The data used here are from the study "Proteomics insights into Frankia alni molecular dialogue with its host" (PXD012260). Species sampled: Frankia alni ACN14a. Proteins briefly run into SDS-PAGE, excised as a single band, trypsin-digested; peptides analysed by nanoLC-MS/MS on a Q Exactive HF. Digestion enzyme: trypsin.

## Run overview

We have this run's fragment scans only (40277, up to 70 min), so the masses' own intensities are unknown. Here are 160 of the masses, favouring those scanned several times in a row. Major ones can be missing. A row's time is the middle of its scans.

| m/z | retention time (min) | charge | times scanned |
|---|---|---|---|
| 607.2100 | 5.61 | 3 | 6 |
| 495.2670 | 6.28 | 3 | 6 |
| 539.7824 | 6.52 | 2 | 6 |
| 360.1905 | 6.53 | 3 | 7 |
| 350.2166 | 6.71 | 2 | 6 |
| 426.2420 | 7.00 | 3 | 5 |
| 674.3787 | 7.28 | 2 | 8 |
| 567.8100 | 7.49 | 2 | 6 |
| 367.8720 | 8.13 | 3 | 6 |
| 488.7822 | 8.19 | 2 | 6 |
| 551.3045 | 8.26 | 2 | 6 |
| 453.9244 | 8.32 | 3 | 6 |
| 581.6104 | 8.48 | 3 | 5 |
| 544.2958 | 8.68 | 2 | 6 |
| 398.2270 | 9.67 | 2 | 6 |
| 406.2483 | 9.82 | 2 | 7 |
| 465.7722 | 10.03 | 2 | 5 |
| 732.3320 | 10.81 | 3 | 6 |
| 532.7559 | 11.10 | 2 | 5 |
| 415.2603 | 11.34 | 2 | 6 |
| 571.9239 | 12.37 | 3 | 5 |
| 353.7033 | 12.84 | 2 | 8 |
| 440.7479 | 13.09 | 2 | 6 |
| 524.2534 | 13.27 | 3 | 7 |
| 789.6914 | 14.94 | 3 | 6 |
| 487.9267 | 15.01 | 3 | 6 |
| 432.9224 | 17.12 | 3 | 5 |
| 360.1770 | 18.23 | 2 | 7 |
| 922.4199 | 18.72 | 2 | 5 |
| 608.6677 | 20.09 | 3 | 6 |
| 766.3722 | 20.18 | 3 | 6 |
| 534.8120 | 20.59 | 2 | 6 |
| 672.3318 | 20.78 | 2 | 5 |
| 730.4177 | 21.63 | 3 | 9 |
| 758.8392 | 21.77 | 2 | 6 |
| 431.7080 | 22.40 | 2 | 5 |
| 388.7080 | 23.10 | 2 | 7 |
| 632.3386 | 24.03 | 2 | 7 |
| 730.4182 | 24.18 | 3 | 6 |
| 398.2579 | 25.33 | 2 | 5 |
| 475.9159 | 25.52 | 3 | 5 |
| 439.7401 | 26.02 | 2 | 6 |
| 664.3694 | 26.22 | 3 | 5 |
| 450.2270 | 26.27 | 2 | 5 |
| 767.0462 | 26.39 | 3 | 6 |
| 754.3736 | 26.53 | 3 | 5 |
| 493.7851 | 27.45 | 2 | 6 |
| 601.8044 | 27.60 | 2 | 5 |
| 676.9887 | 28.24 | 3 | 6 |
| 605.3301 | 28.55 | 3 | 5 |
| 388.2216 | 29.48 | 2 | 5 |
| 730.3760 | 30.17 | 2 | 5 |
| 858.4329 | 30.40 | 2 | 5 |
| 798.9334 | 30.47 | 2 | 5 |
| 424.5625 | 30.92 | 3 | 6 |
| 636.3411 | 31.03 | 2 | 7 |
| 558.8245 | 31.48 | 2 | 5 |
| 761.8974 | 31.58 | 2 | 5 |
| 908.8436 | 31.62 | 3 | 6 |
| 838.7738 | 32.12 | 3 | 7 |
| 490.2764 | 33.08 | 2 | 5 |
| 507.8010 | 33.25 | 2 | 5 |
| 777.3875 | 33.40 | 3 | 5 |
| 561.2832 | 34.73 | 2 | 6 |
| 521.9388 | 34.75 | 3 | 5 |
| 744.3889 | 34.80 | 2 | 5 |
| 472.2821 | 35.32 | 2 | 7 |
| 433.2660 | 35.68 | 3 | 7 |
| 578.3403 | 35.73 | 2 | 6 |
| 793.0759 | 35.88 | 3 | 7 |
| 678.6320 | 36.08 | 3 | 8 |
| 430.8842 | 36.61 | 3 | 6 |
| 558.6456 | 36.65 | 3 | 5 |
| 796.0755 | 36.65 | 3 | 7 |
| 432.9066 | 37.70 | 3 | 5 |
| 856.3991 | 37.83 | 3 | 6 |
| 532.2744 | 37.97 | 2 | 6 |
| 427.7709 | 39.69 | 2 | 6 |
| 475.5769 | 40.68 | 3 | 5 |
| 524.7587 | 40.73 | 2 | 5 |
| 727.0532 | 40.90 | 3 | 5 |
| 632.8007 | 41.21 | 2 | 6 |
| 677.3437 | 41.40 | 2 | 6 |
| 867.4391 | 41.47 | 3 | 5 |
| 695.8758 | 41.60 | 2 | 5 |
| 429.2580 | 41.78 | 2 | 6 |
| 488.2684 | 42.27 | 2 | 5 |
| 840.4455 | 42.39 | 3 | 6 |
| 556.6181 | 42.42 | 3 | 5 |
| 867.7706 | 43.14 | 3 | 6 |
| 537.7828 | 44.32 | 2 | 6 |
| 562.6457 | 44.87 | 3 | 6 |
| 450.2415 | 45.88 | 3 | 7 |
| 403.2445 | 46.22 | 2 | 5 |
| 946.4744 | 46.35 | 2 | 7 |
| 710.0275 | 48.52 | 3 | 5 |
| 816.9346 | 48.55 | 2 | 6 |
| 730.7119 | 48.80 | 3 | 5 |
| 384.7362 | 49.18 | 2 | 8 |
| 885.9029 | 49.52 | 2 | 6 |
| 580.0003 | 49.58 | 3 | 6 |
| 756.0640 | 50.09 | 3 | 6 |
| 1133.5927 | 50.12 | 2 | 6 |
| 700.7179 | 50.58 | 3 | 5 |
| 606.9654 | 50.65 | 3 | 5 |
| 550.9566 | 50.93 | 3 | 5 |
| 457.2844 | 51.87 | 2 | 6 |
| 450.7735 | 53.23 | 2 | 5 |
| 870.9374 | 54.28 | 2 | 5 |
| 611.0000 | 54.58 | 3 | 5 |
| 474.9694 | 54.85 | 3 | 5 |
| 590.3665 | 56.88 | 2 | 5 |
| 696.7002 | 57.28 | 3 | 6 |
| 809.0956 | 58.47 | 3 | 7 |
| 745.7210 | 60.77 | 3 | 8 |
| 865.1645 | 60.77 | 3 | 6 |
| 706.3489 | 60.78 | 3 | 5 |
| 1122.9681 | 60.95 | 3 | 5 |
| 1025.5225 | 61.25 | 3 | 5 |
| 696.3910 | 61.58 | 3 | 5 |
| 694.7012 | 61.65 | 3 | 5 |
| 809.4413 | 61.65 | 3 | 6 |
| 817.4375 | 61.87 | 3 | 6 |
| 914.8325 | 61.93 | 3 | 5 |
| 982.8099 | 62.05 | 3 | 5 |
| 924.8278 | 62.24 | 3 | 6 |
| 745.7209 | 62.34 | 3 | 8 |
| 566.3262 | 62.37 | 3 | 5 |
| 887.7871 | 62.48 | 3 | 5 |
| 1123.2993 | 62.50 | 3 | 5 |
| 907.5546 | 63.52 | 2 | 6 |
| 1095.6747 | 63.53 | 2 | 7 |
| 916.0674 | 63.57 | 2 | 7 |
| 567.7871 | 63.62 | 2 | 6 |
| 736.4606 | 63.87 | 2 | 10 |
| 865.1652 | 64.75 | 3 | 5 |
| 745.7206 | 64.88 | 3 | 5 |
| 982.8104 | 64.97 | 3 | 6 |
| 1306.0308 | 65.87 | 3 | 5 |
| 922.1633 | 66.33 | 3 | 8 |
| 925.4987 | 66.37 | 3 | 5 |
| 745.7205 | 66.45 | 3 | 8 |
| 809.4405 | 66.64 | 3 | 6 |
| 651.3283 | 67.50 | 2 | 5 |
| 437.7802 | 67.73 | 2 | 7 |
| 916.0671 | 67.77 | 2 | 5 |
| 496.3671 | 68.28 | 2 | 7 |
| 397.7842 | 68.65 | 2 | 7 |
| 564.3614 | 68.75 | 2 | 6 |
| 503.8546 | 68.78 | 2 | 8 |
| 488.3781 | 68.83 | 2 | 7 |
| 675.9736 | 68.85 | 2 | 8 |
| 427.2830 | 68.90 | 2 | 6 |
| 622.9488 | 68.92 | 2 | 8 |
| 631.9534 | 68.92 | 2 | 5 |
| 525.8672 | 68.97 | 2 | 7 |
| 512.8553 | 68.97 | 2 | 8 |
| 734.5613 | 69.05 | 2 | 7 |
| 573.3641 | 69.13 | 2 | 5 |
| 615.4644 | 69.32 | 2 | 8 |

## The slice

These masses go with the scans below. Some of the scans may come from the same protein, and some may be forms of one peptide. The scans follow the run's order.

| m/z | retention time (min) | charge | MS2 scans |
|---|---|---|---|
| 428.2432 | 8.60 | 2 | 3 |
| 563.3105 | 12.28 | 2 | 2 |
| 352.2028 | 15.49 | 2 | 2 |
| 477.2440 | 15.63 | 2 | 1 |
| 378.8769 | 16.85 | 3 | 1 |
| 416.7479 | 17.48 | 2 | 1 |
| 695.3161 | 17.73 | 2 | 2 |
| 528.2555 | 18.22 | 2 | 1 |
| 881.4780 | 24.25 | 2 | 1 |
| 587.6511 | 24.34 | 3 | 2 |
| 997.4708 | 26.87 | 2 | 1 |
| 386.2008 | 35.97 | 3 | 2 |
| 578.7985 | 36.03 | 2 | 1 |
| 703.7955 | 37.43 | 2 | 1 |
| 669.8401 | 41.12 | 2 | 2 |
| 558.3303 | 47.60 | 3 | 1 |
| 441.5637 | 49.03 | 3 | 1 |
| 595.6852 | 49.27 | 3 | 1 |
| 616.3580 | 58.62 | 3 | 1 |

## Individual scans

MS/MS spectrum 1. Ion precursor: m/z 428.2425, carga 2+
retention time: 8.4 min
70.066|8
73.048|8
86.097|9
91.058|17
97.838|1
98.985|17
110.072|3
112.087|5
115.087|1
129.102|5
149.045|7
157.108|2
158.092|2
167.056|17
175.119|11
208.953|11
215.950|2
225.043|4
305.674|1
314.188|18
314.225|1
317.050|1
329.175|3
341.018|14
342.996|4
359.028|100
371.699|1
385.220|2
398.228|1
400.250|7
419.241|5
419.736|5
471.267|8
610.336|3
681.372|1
Best match: LDRPQAR
Estimated confidence: 90%
Protein: Enoyl-CoA hydratase/carnitine racemase (Partial match) (FRAAL5276, Q0RF42)
Assignments: 70.07 [P immonium], 86.10 [L/I immonium], 112.09 [R-NH3 immonium], 157.11 [y(1)-H2O], 158.09 [y(1)-NH3], 175.12 [y(1)], 305.67 [b(5)++], 314.19 [y(5)++], 371.70 [y(6)++], 385.22 [b(3)], 419.24 [parent-H2O++], 419.74 [parent-NH3++], 471.27 [y(4)], 610.34 [b(5)], 681.37 [b(6)]

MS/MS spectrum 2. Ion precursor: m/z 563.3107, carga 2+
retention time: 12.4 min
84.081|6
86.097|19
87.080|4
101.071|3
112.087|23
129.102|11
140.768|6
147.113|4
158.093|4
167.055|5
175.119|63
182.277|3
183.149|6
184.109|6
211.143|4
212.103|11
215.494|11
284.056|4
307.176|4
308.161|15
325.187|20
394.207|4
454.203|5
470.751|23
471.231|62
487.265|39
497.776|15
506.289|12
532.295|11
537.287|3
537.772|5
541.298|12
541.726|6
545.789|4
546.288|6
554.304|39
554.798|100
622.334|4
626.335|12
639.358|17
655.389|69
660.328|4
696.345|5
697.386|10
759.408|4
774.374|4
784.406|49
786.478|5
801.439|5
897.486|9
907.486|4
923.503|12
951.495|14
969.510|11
Best match: NPISARPGGTR
Estimated confidence: 98%
Protein: Enoyl-CoA hydratase/carnitine racemase (Partial match) (FRAAL5276, Q0RF42)
Assignments: 86.10 [L/I immonium], 112.09 [R-NH3 immonium], 158.09 [y(1)-NH3], 175.12 [y(1)], 183.15 [int. PI-CO], 184.11 [a(2)], 211.14 [int. PI], 212.10 [b(2)], 307.18 [b(3)-H2O], 308.16 [b(3)-NH3], 325.19 [b(3)], 394.21 [b(4)-H2O], 487.27 [y(5)], 497.78 [y(10)-NH3++], 506.29 [y(10)++], 554.30 [parent-H2O++], 554.80 [parent-NH3++], 622.33 [b(6)-NH3], 626.34 [y(6)-NH3], 639.36 [b(6)], 784.41 [y(8)-NH3], 801.44 [y(8)], 897.49 [y(9)-NH3], 923.50 [a(10)], 951.50 [b(10)]
Apparently also in the isolation window: RAQDPQLAAR (2+), giving 471.23 [b(4)], 655.39 [y(6)], 696.35 [b(6)], 969.51 [y(9)]

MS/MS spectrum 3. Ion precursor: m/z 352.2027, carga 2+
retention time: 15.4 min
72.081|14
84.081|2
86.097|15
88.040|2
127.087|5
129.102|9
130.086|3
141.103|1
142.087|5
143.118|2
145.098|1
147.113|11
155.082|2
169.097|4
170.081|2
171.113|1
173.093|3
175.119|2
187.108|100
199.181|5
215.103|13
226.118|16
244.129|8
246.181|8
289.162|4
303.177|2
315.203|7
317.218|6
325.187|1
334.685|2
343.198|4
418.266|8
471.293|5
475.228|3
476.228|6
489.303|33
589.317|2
Best match: DVATAVK
Estimated confidence: 99%
Protein: Small ribosomal subunit protein bS18B (rpsR2, Q0RAR6)
Assignments: 72.08 [V immonium], 84.08 [K-NH3 immonium], 88.04 [a(1)], 129.10 [y(1)-H2O], 130.09 [y(1)-NH3], 143.12 [int. VA-CO], 145.10 [int. AT-CO], 147.11 [y(1)], 155.08 [int. AT-H2O], 171.11 [int. VA], 173.09 [int. AT], 187.11 [a(2)], 215.10 [b(2)], 226.12 [int. ATA-H2O], 244.13 [int. ATA], 246.18 [y(2)], 317.22 [y(3)], 343.20 [parent-H2O++], 418.27 [y(4)], 471.29 [y(5)-H2O], 489.30 [y(5)]

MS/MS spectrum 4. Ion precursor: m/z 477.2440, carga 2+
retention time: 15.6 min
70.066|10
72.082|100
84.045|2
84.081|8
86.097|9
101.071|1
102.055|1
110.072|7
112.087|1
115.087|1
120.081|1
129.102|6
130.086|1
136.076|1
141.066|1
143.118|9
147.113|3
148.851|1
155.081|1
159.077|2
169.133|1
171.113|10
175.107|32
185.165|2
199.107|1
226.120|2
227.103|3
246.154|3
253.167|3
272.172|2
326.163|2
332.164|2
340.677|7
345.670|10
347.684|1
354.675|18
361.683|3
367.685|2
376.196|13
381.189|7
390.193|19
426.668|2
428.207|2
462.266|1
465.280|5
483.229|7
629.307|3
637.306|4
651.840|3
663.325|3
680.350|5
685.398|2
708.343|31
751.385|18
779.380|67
Best match: GGPRDPGAAVG
Estimated confidence: 90%
Protein: Hydrolase (FRAAL6021, Q0RD29)
Assignments: 70.07 [P immonium], 72.08 [V immonium], 112.09 [R-NH3 immonium], 143.12 [int. AV-CO], 155.08 [int. GP], 171.11 [int. AV], 175.11 [y(2)], 226.12 [int. PGA], 345.67 [b(8)-H2O++], 354.68 [b(8)++], 381.19 [b(9)-H2O++], 390.19 [b(9)++], 483.23 [b(5)], 637.31 [b(7)], 680.35 [a(8)], 708.34 [b(8)], 751.39 [a(9)], 779.38 [b(9)]

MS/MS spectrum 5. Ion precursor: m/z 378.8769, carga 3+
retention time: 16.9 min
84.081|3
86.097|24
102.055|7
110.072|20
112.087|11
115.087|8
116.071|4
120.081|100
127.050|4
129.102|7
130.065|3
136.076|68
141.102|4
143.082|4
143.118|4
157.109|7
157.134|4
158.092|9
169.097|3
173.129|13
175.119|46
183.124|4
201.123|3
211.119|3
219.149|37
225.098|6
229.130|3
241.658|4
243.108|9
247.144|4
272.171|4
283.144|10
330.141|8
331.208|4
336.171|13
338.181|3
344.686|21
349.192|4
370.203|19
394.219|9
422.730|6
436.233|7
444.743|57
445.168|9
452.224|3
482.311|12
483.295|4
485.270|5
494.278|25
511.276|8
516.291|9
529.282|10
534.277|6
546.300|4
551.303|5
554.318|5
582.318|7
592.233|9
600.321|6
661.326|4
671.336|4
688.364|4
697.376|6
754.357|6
Best match: FVTVHGYRR
Estimated confidence: 99%
Protein: Hydrolase (FRAAL6021, Q0RD29)
Assignments: 110.07 [H immonium], 112.09 [R-NH3 immonium], 120.08 [F immonium], 136.08 [Y immonium], 157.11 [y(1)-H2O], 158.09 [y(1)-NH3], 173.13 [int. VT-CO], 175.12 [y(1)], 201.12 [int. VT], 219.15 [a(2)], 247.14 [b(2)], 336.17 [y(5)-NH3++], 338.18 [int. TVH], 344.69 [y(5)++], 394.22 [y(6)++], 436.23 [y(7)-NH3++], 444.74 [y(7)++], 485.27 [y(8)-H2O++], 494.28 [y(3)], 534.28 [y(4)-NH3], 551.30 [y(4)], 671.34 [y(5)-NH3], 688.36 [y(5)]

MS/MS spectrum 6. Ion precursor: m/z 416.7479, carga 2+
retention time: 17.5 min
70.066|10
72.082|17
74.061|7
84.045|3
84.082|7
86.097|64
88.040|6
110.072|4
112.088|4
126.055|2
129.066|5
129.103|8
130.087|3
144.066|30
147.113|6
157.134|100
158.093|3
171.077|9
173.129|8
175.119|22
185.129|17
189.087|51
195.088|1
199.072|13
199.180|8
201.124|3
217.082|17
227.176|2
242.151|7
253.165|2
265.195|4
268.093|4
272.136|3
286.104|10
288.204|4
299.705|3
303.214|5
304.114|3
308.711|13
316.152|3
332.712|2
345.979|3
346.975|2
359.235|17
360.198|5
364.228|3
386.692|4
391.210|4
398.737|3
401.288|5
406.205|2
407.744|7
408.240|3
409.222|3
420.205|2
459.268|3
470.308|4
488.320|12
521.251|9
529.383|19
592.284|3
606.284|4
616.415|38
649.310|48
Best match: DTSLLRK
Estimated confidence: 99%
Protein: Small ribosomal subunit protein bS18B (rpsR2, Q0RAR6)
Assignments: 74.06 [T immonium], 84.08 [K-NH3 immonium], 86.10 [L/I immonium], 88.04 [a(1)], 112.09 [R-NH3 immonium], 129.10 [y(1)-H2O], 130.09 [y(1)-NH3], 147.11 [y(1)], 173.13 [int. SL-CO], 189.09 [a(2)], 199.07 [b(2)-H2O], 199.18 [int. LL-CO], 201.12 [int. SL], 217.08 [b(2)], 227.18 [int. LL], 265.20 [y(4)++], 286.10 [b(3)-H2O], 299.71 [y(5)-H2O++], 303.21 [y(2)], 304.11 [b(3)], 308.71 [y(5)++], 359.24 [y(6)++], 407.74 [parent-H2O++], 470.31 [int. SLLR], 529.38 [y(4)], 616.42 [y(5)]
Apparently also in the isolation window: AIGATMNR (2+), giving 175.12 [y(1)], 185.13 [b(2)], 242.15 [b(3)], 420.21 [y(3)], 521.25 [y(4)], 592.28 [y(5)], 649.31 [y(6)]

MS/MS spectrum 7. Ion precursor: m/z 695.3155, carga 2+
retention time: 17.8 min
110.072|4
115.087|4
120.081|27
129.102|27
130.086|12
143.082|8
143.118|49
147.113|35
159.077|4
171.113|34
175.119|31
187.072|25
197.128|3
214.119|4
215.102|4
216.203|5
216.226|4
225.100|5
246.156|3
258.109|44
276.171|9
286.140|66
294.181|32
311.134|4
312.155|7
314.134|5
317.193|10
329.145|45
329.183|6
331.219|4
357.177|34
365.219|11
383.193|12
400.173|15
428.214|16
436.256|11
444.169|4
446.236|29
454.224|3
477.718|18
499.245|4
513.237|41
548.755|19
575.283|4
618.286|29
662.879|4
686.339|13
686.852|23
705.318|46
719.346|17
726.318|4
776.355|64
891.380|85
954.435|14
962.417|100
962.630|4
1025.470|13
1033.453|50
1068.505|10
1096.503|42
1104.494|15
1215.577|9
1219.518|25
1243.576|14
Best match: AVDAAADASGDEAAR
Estimated confidence: 99%
Protein: Enoyl-CoA hydratase/carnitine racemase (Partial match) (FRAAL5276, Q0RF42)
Assignments: 115.09 [int. AA-CO], 143.08 [int. AA], 143.12 [a(2)], 159.08 [int. AS], 171.11 [b(2)], 175.12 [y(1)], 187.07 [int. DA], 214.12 [int. AAA], 215.10 [int. VD], 246.16 [y(2)], 258.11 [int. DAA], 286.14 [b(3)], 317.19 [y(3)], 329.15 [int. DAAA], 329.18 [a(4)], 357.18 [b(4)], 428.21 [b(5)], 446.24 [y(4)], 618.29 [y(6)], 705.32 [y(7)], 776.36 [y(8)], 891.38 [y(9)], 962.42 [y(10)], 1033.45 [y(11)], 1104.49 [y(12)], 1219.52 [y(13)]
Apparently also in the isolation window: SHSREEVEAAFK (2+), giving 147.11 [y(1)], 225.10 [b(2)], 294.18 [y(2)], 365.22 [y(3)], 436.26 [y(4)], 726.32 [b(6)], 954.44 [b(8)], 1025.47 [b(9)], 1096.50 [b(10)], 1243.58 [b(11)]

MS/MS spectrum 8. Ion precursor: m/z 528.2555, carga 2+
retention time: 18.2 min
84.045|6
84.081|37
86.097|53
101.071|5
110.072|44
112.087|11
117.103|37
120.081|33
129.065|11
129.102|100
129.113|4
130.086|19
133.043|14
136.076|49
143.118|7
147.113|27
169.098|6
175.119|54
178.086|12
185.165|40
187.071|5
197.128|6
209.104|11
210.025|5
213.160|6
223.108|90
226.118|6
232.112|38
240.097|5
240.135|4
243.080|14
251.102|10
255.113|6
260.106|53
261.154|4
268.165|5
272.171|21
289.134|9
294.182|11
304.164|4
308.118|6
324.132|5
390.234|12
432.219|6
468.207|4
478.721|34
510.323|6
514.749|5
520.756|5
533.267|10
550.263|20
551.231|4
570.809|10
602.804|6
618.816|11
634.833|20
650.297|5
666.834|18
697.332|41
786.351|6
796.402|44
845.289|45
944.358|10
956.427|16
Best match: VC(cam)VFC(cam)KDK
Estimated confidence: 99%
Protein: Small ribosomal subunit protein bS18B (rpsR2, Q0RAR6)
Assignments: 84.08 [K-NH3 immonium], 120.08 [F immonium], 129.10 [y(1)-H2O], 130.09 [y(1)-NH3], 133.04 [C(cam) immonium], 147.11 [y(1)], 232.11 [a(2)], 260.11 [b(2)], 390.23 [y(3)], 478.72 [y(7)++], 550.26 [y(4)], 551.23 [int. FC(cam)KD], 697.33 [y(5)], 796.40 [y(6)], 956.43 [y(7)]

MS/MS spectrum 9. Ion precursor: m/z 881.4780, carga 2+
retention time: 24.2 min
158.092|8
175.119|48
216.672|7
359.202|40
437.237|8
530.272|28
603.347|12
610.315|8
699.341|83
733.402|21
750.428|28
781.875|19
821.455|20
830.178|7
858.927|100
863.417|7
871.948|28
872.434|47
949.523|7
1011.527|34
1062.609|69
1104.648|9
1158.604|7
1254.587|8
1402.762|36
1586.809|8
Best match: TTRPAGDLGAAPPPAAAAR selected as M+1
Estimated confidence: 90%
Protein: Hydrolase (FRAAL6021, Q0RD29)
Assignments: 158.09 [y(1)-NH3], 175.12 [y(1)], 359.20 [b(3)], 699.34 [b(7)], 733.40 [y(8)-NH3], 750.43 [y(8)], 821.46 [y(9)], 949.52 [y(11)], 1011.53 [b(11)], 1062.61 [y(12)], 1402.76 [y(16)], 1586.81 [b(18)]

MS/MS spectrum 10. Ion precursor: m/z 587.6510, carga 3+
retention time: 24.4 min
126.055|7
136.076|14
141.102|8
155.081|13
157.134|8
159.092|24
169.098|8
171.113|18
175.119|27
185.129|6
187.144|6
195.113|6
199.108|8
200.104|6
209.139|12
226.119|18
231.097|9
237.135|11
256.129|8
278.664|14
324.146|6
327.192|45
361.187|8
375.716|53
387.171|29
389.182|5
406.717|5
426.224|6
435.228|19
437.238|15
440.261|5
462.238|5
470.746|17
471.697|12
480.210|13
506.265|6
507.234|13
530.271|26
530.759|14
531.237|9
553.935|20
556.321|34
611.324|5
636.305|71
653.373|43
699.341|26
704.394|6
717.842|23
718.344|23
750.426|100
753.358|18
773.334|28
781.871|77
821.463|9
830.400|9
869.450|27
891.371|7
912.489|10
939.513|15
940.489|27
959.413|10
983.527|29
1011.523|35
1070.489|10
Best match: TTRPAGDLGAAPPPAAAAR
Estimated confidence: 90%
Protein: Hydrolase (FRAAL6021, Q0RD29)
Assignments: 141.10 [int. PA-CO], 169.10 [int. PA], 171.11 [int. LG], 175.12 [y(1)], 195.11 [int. PP], 200.10 [int. GAA], 226.12 [int. PAG], 278.66 [y(6)++], 327.19 [y(7)++], 375.72 [y(8)++], 406.72 [b(8)++], 426.22 [b(9)-H2O++], 435.23 [b(9)++], 462.24 [b(10)-NH3++], 470.75 [b(10)++], 506.27 [b(11)++], 556.32 [y(6)], 653.37 [y(7)], 699.34 [b(7)], 750.43 [y(8)], 821.46 [y(9)], 869.45 [b(9)], 912.49 [a(10)], 940.49 [b(10)], 983.53 [a(11)], 1011.52 [b(11)]

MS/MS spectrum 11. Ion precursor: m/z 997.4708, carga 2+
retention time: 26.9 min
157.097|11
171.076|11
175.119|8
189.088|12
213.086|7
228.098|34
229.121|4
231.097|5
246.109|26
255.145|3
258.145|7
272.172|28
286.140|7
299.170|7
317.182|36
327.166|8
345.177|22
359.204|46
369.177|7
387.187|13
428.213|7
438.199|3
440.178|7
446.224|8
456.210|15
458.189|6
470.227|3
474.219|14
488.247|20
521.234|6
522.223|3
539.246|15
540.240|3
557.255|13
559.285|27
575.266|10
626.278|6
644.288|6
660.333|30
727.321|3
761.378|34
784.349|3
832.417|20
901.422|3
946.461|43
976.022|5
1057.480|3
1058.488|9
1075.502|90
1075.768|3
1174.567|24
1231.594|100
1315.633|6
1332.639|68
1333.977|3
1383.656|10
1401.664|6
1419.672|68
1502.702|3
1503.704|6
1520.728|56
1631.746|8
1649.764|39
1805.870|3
Best match: STGVETSTGVENATTAESPR
Estimated confidence: 99%
Protein: Hydrolase (FRAAL6021, Q0RD29)
Assignments: 157.10 [int. GV], 171.08 [b(2)-H2O], 175.12 [y(1)], 189.09 [b(2)], 213.09 [int. ET-H2O], 228.10 [b(3)-H2O], 229.12 [int. VE], 231.10 [int. ET], 246.11 [b(3)], 255.15 [y(2)-NH3], 258.15 [int. TGV], 272.17 [y(2)], 286.14 [int. GVE], 317.18 [a(4)], 327.17 [b(4)-H2O], 345.18 [b(4)], 359.20 [y(3)], 387.19 [int. TGVE], 446.22 [a(5)], 456.21 [b(5)-H2O], 474.22 [b(5)], 488.25 [y(4)], 557.26 [b(6)-H2O], 559.29 [y(5)], 575.27 [b(6)], 644.29 [b(7)-H2O], 660.33 [y(6)], 761.38 [y(7)], 832.42 [y(8)], 901.42 [b(10)-H2O], 946.46 [y(9)], 1075.50 [y(10)], 1174.57 [y(11)], 1231.59 [y(12)], 1332.64 [y(13)], 1401.66 [y(14)-H2O], 1419.67 [y(14)], 1502.70 [y(15)-H2O], 1503.70 [y(15)-NH3], 1520.73 [y(15)], 1631.75 [y(16)-H2O], 1649.76 [y(16)]

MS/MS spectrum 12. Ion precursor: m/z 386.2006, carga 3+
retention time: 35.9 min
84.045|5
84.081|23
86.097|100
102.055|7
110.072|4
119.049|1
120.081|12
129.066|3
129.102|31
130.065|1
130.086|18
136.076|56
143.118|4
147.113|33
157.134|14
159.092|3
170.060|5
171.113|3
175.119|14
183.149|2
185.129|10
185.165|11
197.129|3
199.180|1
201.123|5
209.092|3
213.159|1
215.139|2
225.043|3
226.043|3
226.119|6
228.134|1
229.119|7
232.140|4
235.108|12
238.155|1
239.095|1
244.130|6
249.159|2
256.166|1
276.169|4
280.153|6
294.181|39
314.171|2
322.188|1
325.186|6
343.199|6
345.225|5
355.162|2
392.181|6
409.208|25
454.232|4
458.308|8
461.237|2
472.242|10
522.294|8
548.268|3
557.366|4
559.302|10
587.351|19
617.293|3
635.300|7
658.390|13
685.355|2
Best match: DKVEYIDFK
Estimated confidence: 99%
Protein: Small ribosomal subunit protein bS18B (rpsR2, Q0RAR6)
Assignments: 84.05 [E-H2O immonium], 84.08 [K-NH3 immonium], 86.10 [L/I immonium], 102.06 [E immonium], 120.08 [F immonium], 129.10 [y(1)-H2O], 130.09 [y(1)-NH3], 136.08 [Y immonium], 147.11 [y(1)], 201.12 [int. VE-CO], 226.12 [b(2)-H2O], 229.12 [int. VE], 244.13 [b(2)], 276.17 [y(2)-H2O], 294.18 [y(2)], 325.19 [b(3)-H2O], 343.20 [b(3)], 392.18 [y(3)-NH3], 409.21 [y(3)], 454.23 [b(4)-H2O], 472.24 [b(4)], 522.29 [y(4)], 617.29 [b(5)-H2O], 635.30 [b(5)], 685.36 [y(5)]

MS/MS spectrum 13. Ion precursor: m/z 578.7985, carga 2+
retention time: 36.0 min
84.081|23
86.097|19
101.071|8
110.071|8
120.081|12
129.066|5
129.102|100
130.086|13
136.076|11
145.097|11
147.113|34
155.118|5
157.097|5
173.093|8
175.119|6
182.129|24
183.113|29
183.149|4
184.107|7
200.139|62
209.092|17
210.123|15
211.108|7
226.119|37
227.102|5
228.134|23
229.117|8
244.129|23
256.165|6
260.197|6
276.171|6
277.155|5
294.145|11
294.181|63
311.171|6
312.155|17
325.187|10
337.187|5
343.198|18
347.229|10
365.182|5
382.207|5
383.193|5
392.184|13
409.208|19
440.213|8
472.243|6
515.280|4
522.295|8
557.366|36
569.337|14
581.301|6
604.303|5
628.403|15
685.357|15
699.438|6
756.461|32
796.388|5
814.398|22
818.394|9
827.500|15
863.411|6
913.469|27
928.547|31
The same neutral mass as scan 12, in a different charge state and at about the same time. Recurring here: that scan's b(2), b(3), b(4), y(1), y(2), y(3), y(4) and y(5).
Best match: DKVEYIDFK
Estimated confidence: 99%
Protein: Small ribosomal subunit protein bS18B (rpsR2, Q0RAR6)
Assignments: 84.08 [K-NH3 immonium], 86.10 [L/I immonium], 120.08 [F immonium], 129.10 [y(1)-H2O], 130.09 [y(1)-NH3], 136.08 [Y immonium], 147.11 [y(1)], 226.12 [b(2)-H2O], 227.10 [b(2)-NH3], 244.13 [b(2)], 276.17 [y(2)-H2O], 277.16 [y(2)-NH3], 294.18 [y(2)], 325.19 [b(3)-H2O], 343.20 [b(3)], 392.18 [y(3)-NH3], 409.21 [y(3)], 472.24 [b(4)], 522.30 [y(4)], 685.36 [y(5)], 796.39 [y(6)-H2O], 814.40 [y(6)], 863.41 [b(7)], 913.47 [y(7)]
Apparently also in the isolation window: QVTAGAAPLSLK (2+), giving 228.13 [b(2)], 260.20 [y(2)], 347.23 [y(3)], 557.37 [y(5)], 628.40 [y(6)], 699.44 [y(7)], 756.46 [y(8)], 827.50 [y(9)], 928.55 [y(10)]

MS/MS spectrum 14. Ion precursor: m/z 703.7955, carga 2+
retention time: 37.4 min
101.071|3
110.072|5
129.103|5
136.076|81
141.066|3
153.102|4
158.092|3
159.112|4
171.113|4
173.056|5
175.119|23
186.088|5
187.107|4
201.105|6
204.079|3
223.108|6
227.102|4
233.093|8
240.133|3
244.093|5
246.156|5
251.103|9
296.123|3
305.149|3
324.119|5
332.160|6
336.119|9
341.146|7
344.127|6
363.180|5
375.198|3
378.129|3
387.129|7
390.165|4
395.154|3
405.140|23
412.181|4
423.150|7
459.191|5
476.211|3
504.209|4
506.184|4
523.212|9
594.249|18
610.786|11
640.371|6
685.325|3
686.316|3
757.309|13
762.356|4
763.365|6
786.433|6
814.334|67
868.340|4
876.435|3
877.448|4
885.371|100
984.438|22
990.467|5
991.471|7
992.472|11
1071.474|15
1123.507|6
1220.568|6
Best match: GDYSVAGYAC(cam)GMR
Estimated confidence: 99%
Protein: Hydrolase (FRAAL6021, Q0RD29)
Assignments: 136.08 [Y immonium], 158.09 [y(1)-NH3], 159.11 [int. SV-CO], 171.11 [int. VA], 173.06 [b(2)], 175.12 [y(1)], 187.11 [int. SV], 223.11 [int. YS-CO], 233.09 [int. YS-H2O], 251.10 [int. YS], 336.12 [b(3)], 363.18 [y(3)], 395.15 [a(4)], 405.14 [b(4)-H2O], 423.15 [b(4)], 504.21 [b(5)-H2O], 506.18 [y(4)-NH3], 523.21 [y(4)], 594.25 [y(5)], 757.31 [y(6)], 814.33 [y(7)], 868.34 [y(8)-NH3], 885.37 [y(8)], 984.44 [y(9)], 1071.47 [y(10)]

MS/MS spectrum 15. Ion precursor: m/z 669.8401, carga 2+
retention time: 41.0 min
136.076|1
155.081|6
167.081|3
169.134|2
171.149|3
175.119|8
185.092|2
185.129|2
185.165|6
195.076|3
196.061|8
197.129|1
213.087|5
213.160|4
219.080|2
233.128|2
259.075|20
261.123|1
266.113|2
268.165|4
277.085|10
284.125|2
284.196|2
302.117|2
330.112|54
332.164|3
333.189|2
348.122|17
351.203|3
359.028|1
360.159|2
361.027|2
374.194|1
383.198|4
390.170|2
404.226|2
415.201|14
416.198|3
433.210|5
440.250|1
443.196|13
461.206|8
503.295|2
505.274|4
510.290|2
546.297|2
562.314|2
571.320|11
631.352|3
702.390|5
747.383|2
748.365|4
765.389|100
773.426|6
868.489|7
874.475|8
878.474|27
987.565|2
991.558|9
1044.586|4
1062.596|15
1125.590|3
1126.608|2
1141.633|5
Best match: EM(ox)ALLPYTASAR
Estimated confidence: 99%
Protein: Small ribosomal subunit protein bS18B (rpsR2, Q0RAR6)
Assignments: 136.08 [Y immonium], 175.12 [y(1)], 185.13 [int. AL], 213.09 [b(2)-CH4SO], 219.08 [int. M(ox)A], 233.13 [int. PY-CO], 259.08 [b(2)-H2O], 261.12 [int. PY], 277.09 [b(2)], 284.13 [b(3)-CH4SO], 330.11 [b(3)-H2O], 332.16 [int. M(ox)AL], 333.19 [y(3)], 348.12 [b(3)], 374.19 [y(7)-H2O++], 383.20 [y(7)++], 404.23 [y(4)], 433.21 [a(4)], 443.20 [b(4)-H2O], 461.21 [b(4)], 505.27 [y(5)], 510.29 [b(5)-CH4SO], 747.38 [y(7)-H2O], 748.37 [y(7)-NH3], 765.39 [y(7)], 878.47 [y(8)], 991.56 [y(9)], 1044.59 [y(10)-H2O], 1062.60 [y(10)]

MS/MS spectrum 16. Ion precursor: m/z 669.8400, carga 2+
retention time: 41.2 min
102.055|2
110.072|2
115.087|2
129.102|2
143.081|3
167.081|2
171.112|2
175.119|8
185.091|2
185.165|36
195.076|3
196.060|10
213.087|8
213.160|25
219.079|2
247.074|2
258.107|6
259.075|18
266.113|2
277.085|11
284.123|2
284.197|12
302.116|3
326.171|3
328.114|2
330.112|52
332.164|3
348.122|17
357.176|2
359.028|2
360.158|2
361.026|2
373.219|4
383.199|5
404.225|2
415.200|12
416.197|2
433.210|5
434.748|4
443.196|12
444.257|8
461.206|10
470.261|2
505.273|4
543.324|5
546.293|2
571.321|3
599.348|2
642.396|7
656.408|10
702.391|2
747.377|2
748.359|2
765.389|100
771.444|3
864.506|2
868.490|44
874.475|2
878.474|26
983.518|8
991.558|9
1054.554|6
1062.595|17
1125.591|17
Same precursor as scan 15 and at about the same time. Recurring here: scan 15's y(1), y(4), y(5), y(7), y(7)++, y(8), y(9) and y(10).
Best match: EM(ox)ALLPYTASAR
Estimated confidence: 99%
Protein: Small ribosomal subunit protein bS18B (rpsR2, Q0RAR6)
Assignments: 102.06 [a(1)], 175.12 [y(1)], 213.09 [b(2)-CH4SO], 219.08 [int. M(ox)A], 259.08 [b(2)-H2O], 277.09 [b(2)], 284.12 [b(3)-CH4SO], 330.11 [b(3)-H2O], 332.16 [int. M(ox)AL], 348.12 [b(3)], 383.20 [y(7)++], 404.23 [y(4)], 433.21 [a(4)], 443.20 [b(4)-H2O], 461.21 [b(4)], 505.27 [y(5)], 747.38 [y(7)-H2O], 748.36 [y(7)-NH3], 765.39 [y(7)], 878.47 [y(8)], 991.56 [y(9)], 1062.60 [y(10)]

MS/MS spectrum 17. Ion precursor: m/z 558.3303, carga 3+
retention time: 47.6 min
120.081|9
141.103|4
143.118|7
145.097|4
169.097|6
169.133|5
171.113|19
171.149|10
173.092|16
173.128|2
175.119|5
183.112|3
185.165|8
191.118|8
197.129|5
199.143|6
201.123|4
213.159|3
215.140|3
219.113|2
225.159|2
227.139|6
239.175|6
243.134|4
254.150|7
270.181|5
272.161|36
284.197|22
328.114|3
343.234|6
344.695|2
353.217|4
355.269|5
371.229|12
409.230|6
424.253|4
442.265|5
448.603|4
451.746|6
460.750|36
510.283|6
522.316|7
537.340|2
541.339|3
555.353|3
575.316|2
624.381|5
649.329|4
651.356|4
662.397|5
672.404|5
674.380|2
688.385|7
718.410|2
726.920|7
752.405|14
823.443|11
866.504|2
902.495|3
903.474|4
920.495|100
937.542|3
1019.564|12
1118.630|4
Best match: IGLVTAVVPATELHPR
Estimated confidence: 99%
Protein: Enoyl-CoA hydratase/carnitine racemase (Partial match) (FRAAL5276, Q0RF42)
Assignments: 141.10 [int. PA-CO], 143.12 [a(2)], 145.10 [int. TA-CO], 169.10 [int. PA], 169.13 [int. VP-CO], 171.11 [b(2)], 171.15 [int. VV-CO], 173.09 [int. TA], 173.13 [int. VT-CO], 175.12 [y(1)], 183.11 [int. VT-H2O], 185.17 [int. LV-CO], 197.13 [int. VP], 199.14 [int. VV], 201.12 [int. VT], 213.16 [int. LV], 215.14 [int. EL-CO], 243.13 [int. EL], 254.15 [int. VTA-H2O], 270.18 [int. GLV], 272.16 [int. VTA], 284.20 [b(3)], 371.23 [int. GLVT], 409.23 [y(3)], 451.75 [y(8)-H2O++], 460.75 [y(8)++], 510.28 [y(9)++], 522.32 [y(4)], 537.34 [b(6)-H2O], 555.35 [b(6)], 649.33 [int. PATELH], 651.36 [y(5)], 752.41 [y(6)], 823.44 [y(7)], 903.47 [y(8)-NH3], 920.50 [y(8)], 1019.56 [y(9)], 1118.63 [y(10)]

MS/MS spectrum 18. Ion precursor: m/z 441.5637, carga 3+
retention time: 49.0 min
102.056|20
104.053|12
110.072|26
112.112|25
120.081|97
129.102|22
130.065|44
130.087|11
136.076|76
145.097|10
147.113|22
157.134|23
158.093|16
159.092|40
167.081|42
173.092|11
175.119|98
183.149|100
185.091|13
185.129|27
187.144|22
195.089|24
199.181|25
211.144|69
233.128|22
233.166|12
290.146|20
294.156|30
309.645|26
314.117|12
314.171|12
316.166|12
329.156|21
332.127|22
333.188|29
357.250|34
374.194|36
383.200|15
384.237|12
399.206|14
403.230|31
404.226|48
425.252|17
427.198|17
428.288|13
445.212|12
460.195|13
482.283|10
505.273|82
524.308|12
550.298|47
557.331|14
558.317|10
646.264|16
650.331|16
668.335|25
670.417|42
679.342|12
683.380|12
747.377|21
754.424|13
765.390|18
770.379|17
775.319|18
Relative to scan 16, the neutral mass is about 16.00 Da lighter. Recurring here: that scan's y(1), y(4), y(5), y(7) and y(7)++. Moved by the same mass: scan 16's b(3) to 332.13, b(4) to 445.21.
Best match: EMALLPYTASAR
Estimated confidence: 99%
Protein: Small ribosomal subunit protein bS18B (rpsR2, Q0RAR6)
Assignments: 102.06 [a(1)], 104.05 [M immonium], 136.08 [Y immonium], 158.09 [y(1)-NH3], 175.12 [y(1)], 314.12 [b(3)-H2O], 316.17 [y(3)-NH3], 332.13 [b(3)], 333.19 [y(3)], 374.19 [y(7)-H2O++], 383.20 [y(7)++], 404.23 [y(4)], 427.20 [b(4)-H2O], 445.21 [b(4)], 505.27 [y(5)], 650.33 [y(6)-H2O], 668.34 [y(6)], 747.38 [y(7)-H2O], 765.39 [y(7)]
Apparently also in the isolation window: GDRMWEFLDR (3+), giving 290.15 [y(2)], 329.16 [b(3)], 403.23 [y(3)], 460.20 [b(4)], 550.30 [y(4)], 679.34 [y(5)], 775.32 [b(6)]

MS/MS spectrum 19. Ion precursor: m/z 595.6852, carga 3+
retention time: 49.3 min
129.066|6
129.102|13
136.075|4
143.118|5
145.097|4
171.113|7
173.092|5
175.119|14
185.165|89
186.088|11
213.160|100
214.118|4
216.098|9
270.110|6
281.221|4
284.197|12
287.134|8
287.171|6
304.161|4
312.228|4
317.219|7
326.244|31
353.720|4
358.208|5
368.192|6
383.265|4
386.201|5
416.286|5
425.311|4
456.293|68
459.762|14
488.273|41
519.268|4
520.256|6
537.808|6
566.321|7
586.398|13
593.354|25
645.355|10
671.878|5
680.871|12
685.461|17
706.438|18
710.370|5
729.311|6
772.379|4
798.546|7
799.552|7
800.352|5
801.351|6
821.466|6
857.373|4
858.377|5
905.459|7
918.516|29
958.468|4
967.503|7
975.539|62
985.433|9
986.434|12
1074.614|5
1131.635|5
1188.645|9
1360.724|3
Best match: LVLVATGGVGPDLHPALR
Estimated confidence: 99%
Protein: Hydrolase (FRAAL6021, Q0RD29)
Assignments: 143.12 [int. VA-CO], 145.10 [int. AT-CO], 171.11 [int. VA], 173.09 [int. AT], 175.12 [y(1)], 185.17 [a(2)], 213.16 [b(2)], 214.12 [int. GGV], 216.10 [int. TGG], 270.11 [int. GPD], 284.20 [int. LVA], 287.13 [int. ATGG], 312.23 [int. VLV], 326.24 [b(3)], 353.72 [y(6)++], 383.27 [int. VLVA], 425.31 [b(4)], 456.29 [y(4)], 459.76 [y(8)++], 488.27 [y(9)++], 537.81 [y(10)++], 566.32 [y(11)++], 593.35 [y(5)], 645.36 [y(13)++], 680.87 [y(14)++], 706.44 [y(6)], 821.47 [y(7)], 918.52 [y(8)], 975.54 [y(9)], 1074.61 [y(10)], 1131.64 [y(11)], 1188.65 [y(12)], 1360.72 [y(14)]

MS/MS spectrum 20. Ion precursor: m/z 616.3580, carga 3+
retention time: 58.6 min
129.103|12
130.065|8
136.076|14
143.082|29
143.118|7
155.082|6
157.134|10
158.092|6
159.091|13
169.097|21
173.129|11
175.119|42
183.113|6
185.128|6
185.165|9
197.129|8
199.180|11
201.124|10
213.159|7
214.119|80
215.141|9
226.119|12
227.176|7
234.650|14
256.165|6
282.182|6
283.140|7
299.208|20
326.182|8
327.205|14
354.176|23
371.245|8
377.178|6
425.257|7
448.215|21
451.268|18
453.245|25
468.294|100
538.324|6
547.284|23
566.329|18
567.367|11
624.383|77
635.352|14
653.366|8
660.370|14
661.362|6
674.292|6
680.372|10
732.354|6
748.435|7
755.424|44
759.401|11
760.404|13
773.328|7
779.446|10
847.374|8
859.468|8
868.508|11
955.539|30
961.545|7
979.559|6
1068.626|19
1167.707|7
Best match: AAALPGAGAVISLMGVPPVR
Estimated confidence: 99%
Protein: Hydrolase (FRAAL6021, Q0RD29)
Assignments: 143.08 [b(2)], 155.08 [int. PG], 157.13 [int. AL-CO], 158.09 [y(1)-NH3], 173.13 [int. IS-CO], 175.12 [y(1)], 183.11 [int. IS-H2O], 185.13 [int. AL], 185.17 [int. VI-CO], 197.13 [int. VP], 201.12 [int. IS], 213.16 [int. VI], 214.12 [b(3)], 226.12 [int. PGA], 234.65 [y(4)++], 256.17 [int. AAL], 282.18 [int. ALP], 283.14 [int. PGAG], 299.21 [a(4)], 327.21 [b(4)], 354.18 [int. PGAGA], 371.25 [y(3)], 451.27 [y(4)-NH3], 453.25 [int. PGAGAV], 468.29 [y(4)], 567.37 [y(5)], 624.38 [y(6)], 680.37 [b(9)], 755.42 [y(7)], 779.45 [b(10)], 868.51 [y(8)], 955.54 [y(9)], 961.55 [b(12)-H2O], 979.56 [b(12)], 1068.63 [y(10)]

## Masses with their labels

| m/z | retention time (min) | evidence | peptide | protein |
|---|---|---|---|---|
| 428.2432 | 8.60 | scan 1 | LDRPQAR | Enoyl-CoA hydratase/carnitine racemase (Partial match) (Q0RF42) |
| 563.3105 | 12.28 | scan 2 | NPISARPGGTR | Enoyl-CoA hydratase/carnitine racemase (Partial match) (Q0RF42) |
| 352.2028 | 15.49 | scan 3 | DVATAVK | rpsR2 |
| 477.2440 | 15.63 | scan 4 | GGPRDPGAAVG | Hydrolase (Q0RD29) |
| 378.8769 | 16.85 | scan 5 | FVTVHGYRR | Hydrolase (Q0RD29) |
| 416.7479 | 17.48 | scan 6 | DTSLLRK | rpsR2 |
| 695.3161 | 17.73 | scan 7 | AVDAAADASGDEAAR | Enoyl-CoA hydratase/carnitine racemase (Partial match) (Q0RF42) |
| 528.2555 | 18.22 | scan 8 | VC(cam)VFC(cam)KDK | rpsR2 |
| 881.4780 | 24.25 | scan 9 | TTRPAGDLGAAPPPAAAAR selected as M+1 | Hydrolase (Q0RD29) |
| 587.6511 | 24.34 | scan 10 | TTRPAGDLGAAPPPAAAAR | Hydrolase (Q0RD29) |
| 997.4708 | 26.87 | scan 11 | STGVETSTGVENATTAESPR | Hydrolase (Q0RD29) |
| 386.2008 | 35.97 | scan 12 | DKVEYIDFK | rpsR2 |
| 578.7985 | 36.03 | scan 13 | DKVEYIDFK | rpsR2 |
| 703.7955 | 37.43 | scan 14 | GDYSVAGYAC(cam)GMR | Hydrolase (Q0RD29) |
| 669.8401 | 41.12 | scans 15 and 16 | EM(ox)ALLPYTASAR | rpsR2 |
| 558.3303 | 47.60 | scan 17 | IGLVTAVVPATELHPR | Enoyl-CoA hydratase/carnitine racemase (Partial match) (Q0RF42) |
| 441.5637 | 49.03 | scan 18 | EMALLPYTASAR | rpsR2 |
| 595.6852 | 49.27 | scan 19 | LVLVATGGVGPDLHPALR | Hydrolase (Q0RD29) |
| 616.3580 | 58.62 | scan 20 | AAALPGAGAVISLMGVPPVR | Hydrolase (Q0RD29) |

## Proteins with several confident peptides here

- Scans 1, 2, 7 and 17: 4 peptides of Enoyl-CoA hydratase/carnitine racemase (Partial match) (FRAAL5276, Q0RF42). These scans cover residues 55-72, 211-226 and 248-262 of its 321 residues.
- Scans 3, 6, 8, 12, 13, 15, 16 and 18: 5 peptides of Small ribosomal subunit protein bS18B (rpsR2, Q0RAR6). These scans cover residues 8-29, 52-58 and 62-73 of its 73 residues.
- Scans 4, 5, 9, 10, 11, 14, 19 and 20: 7 peptides of Hydrolase (FRAAL6021, Q0RD29). These scans cover residues 17-25, 78-90, 127-164, 313-331, 394-413 and 440-450 of its 450 residues.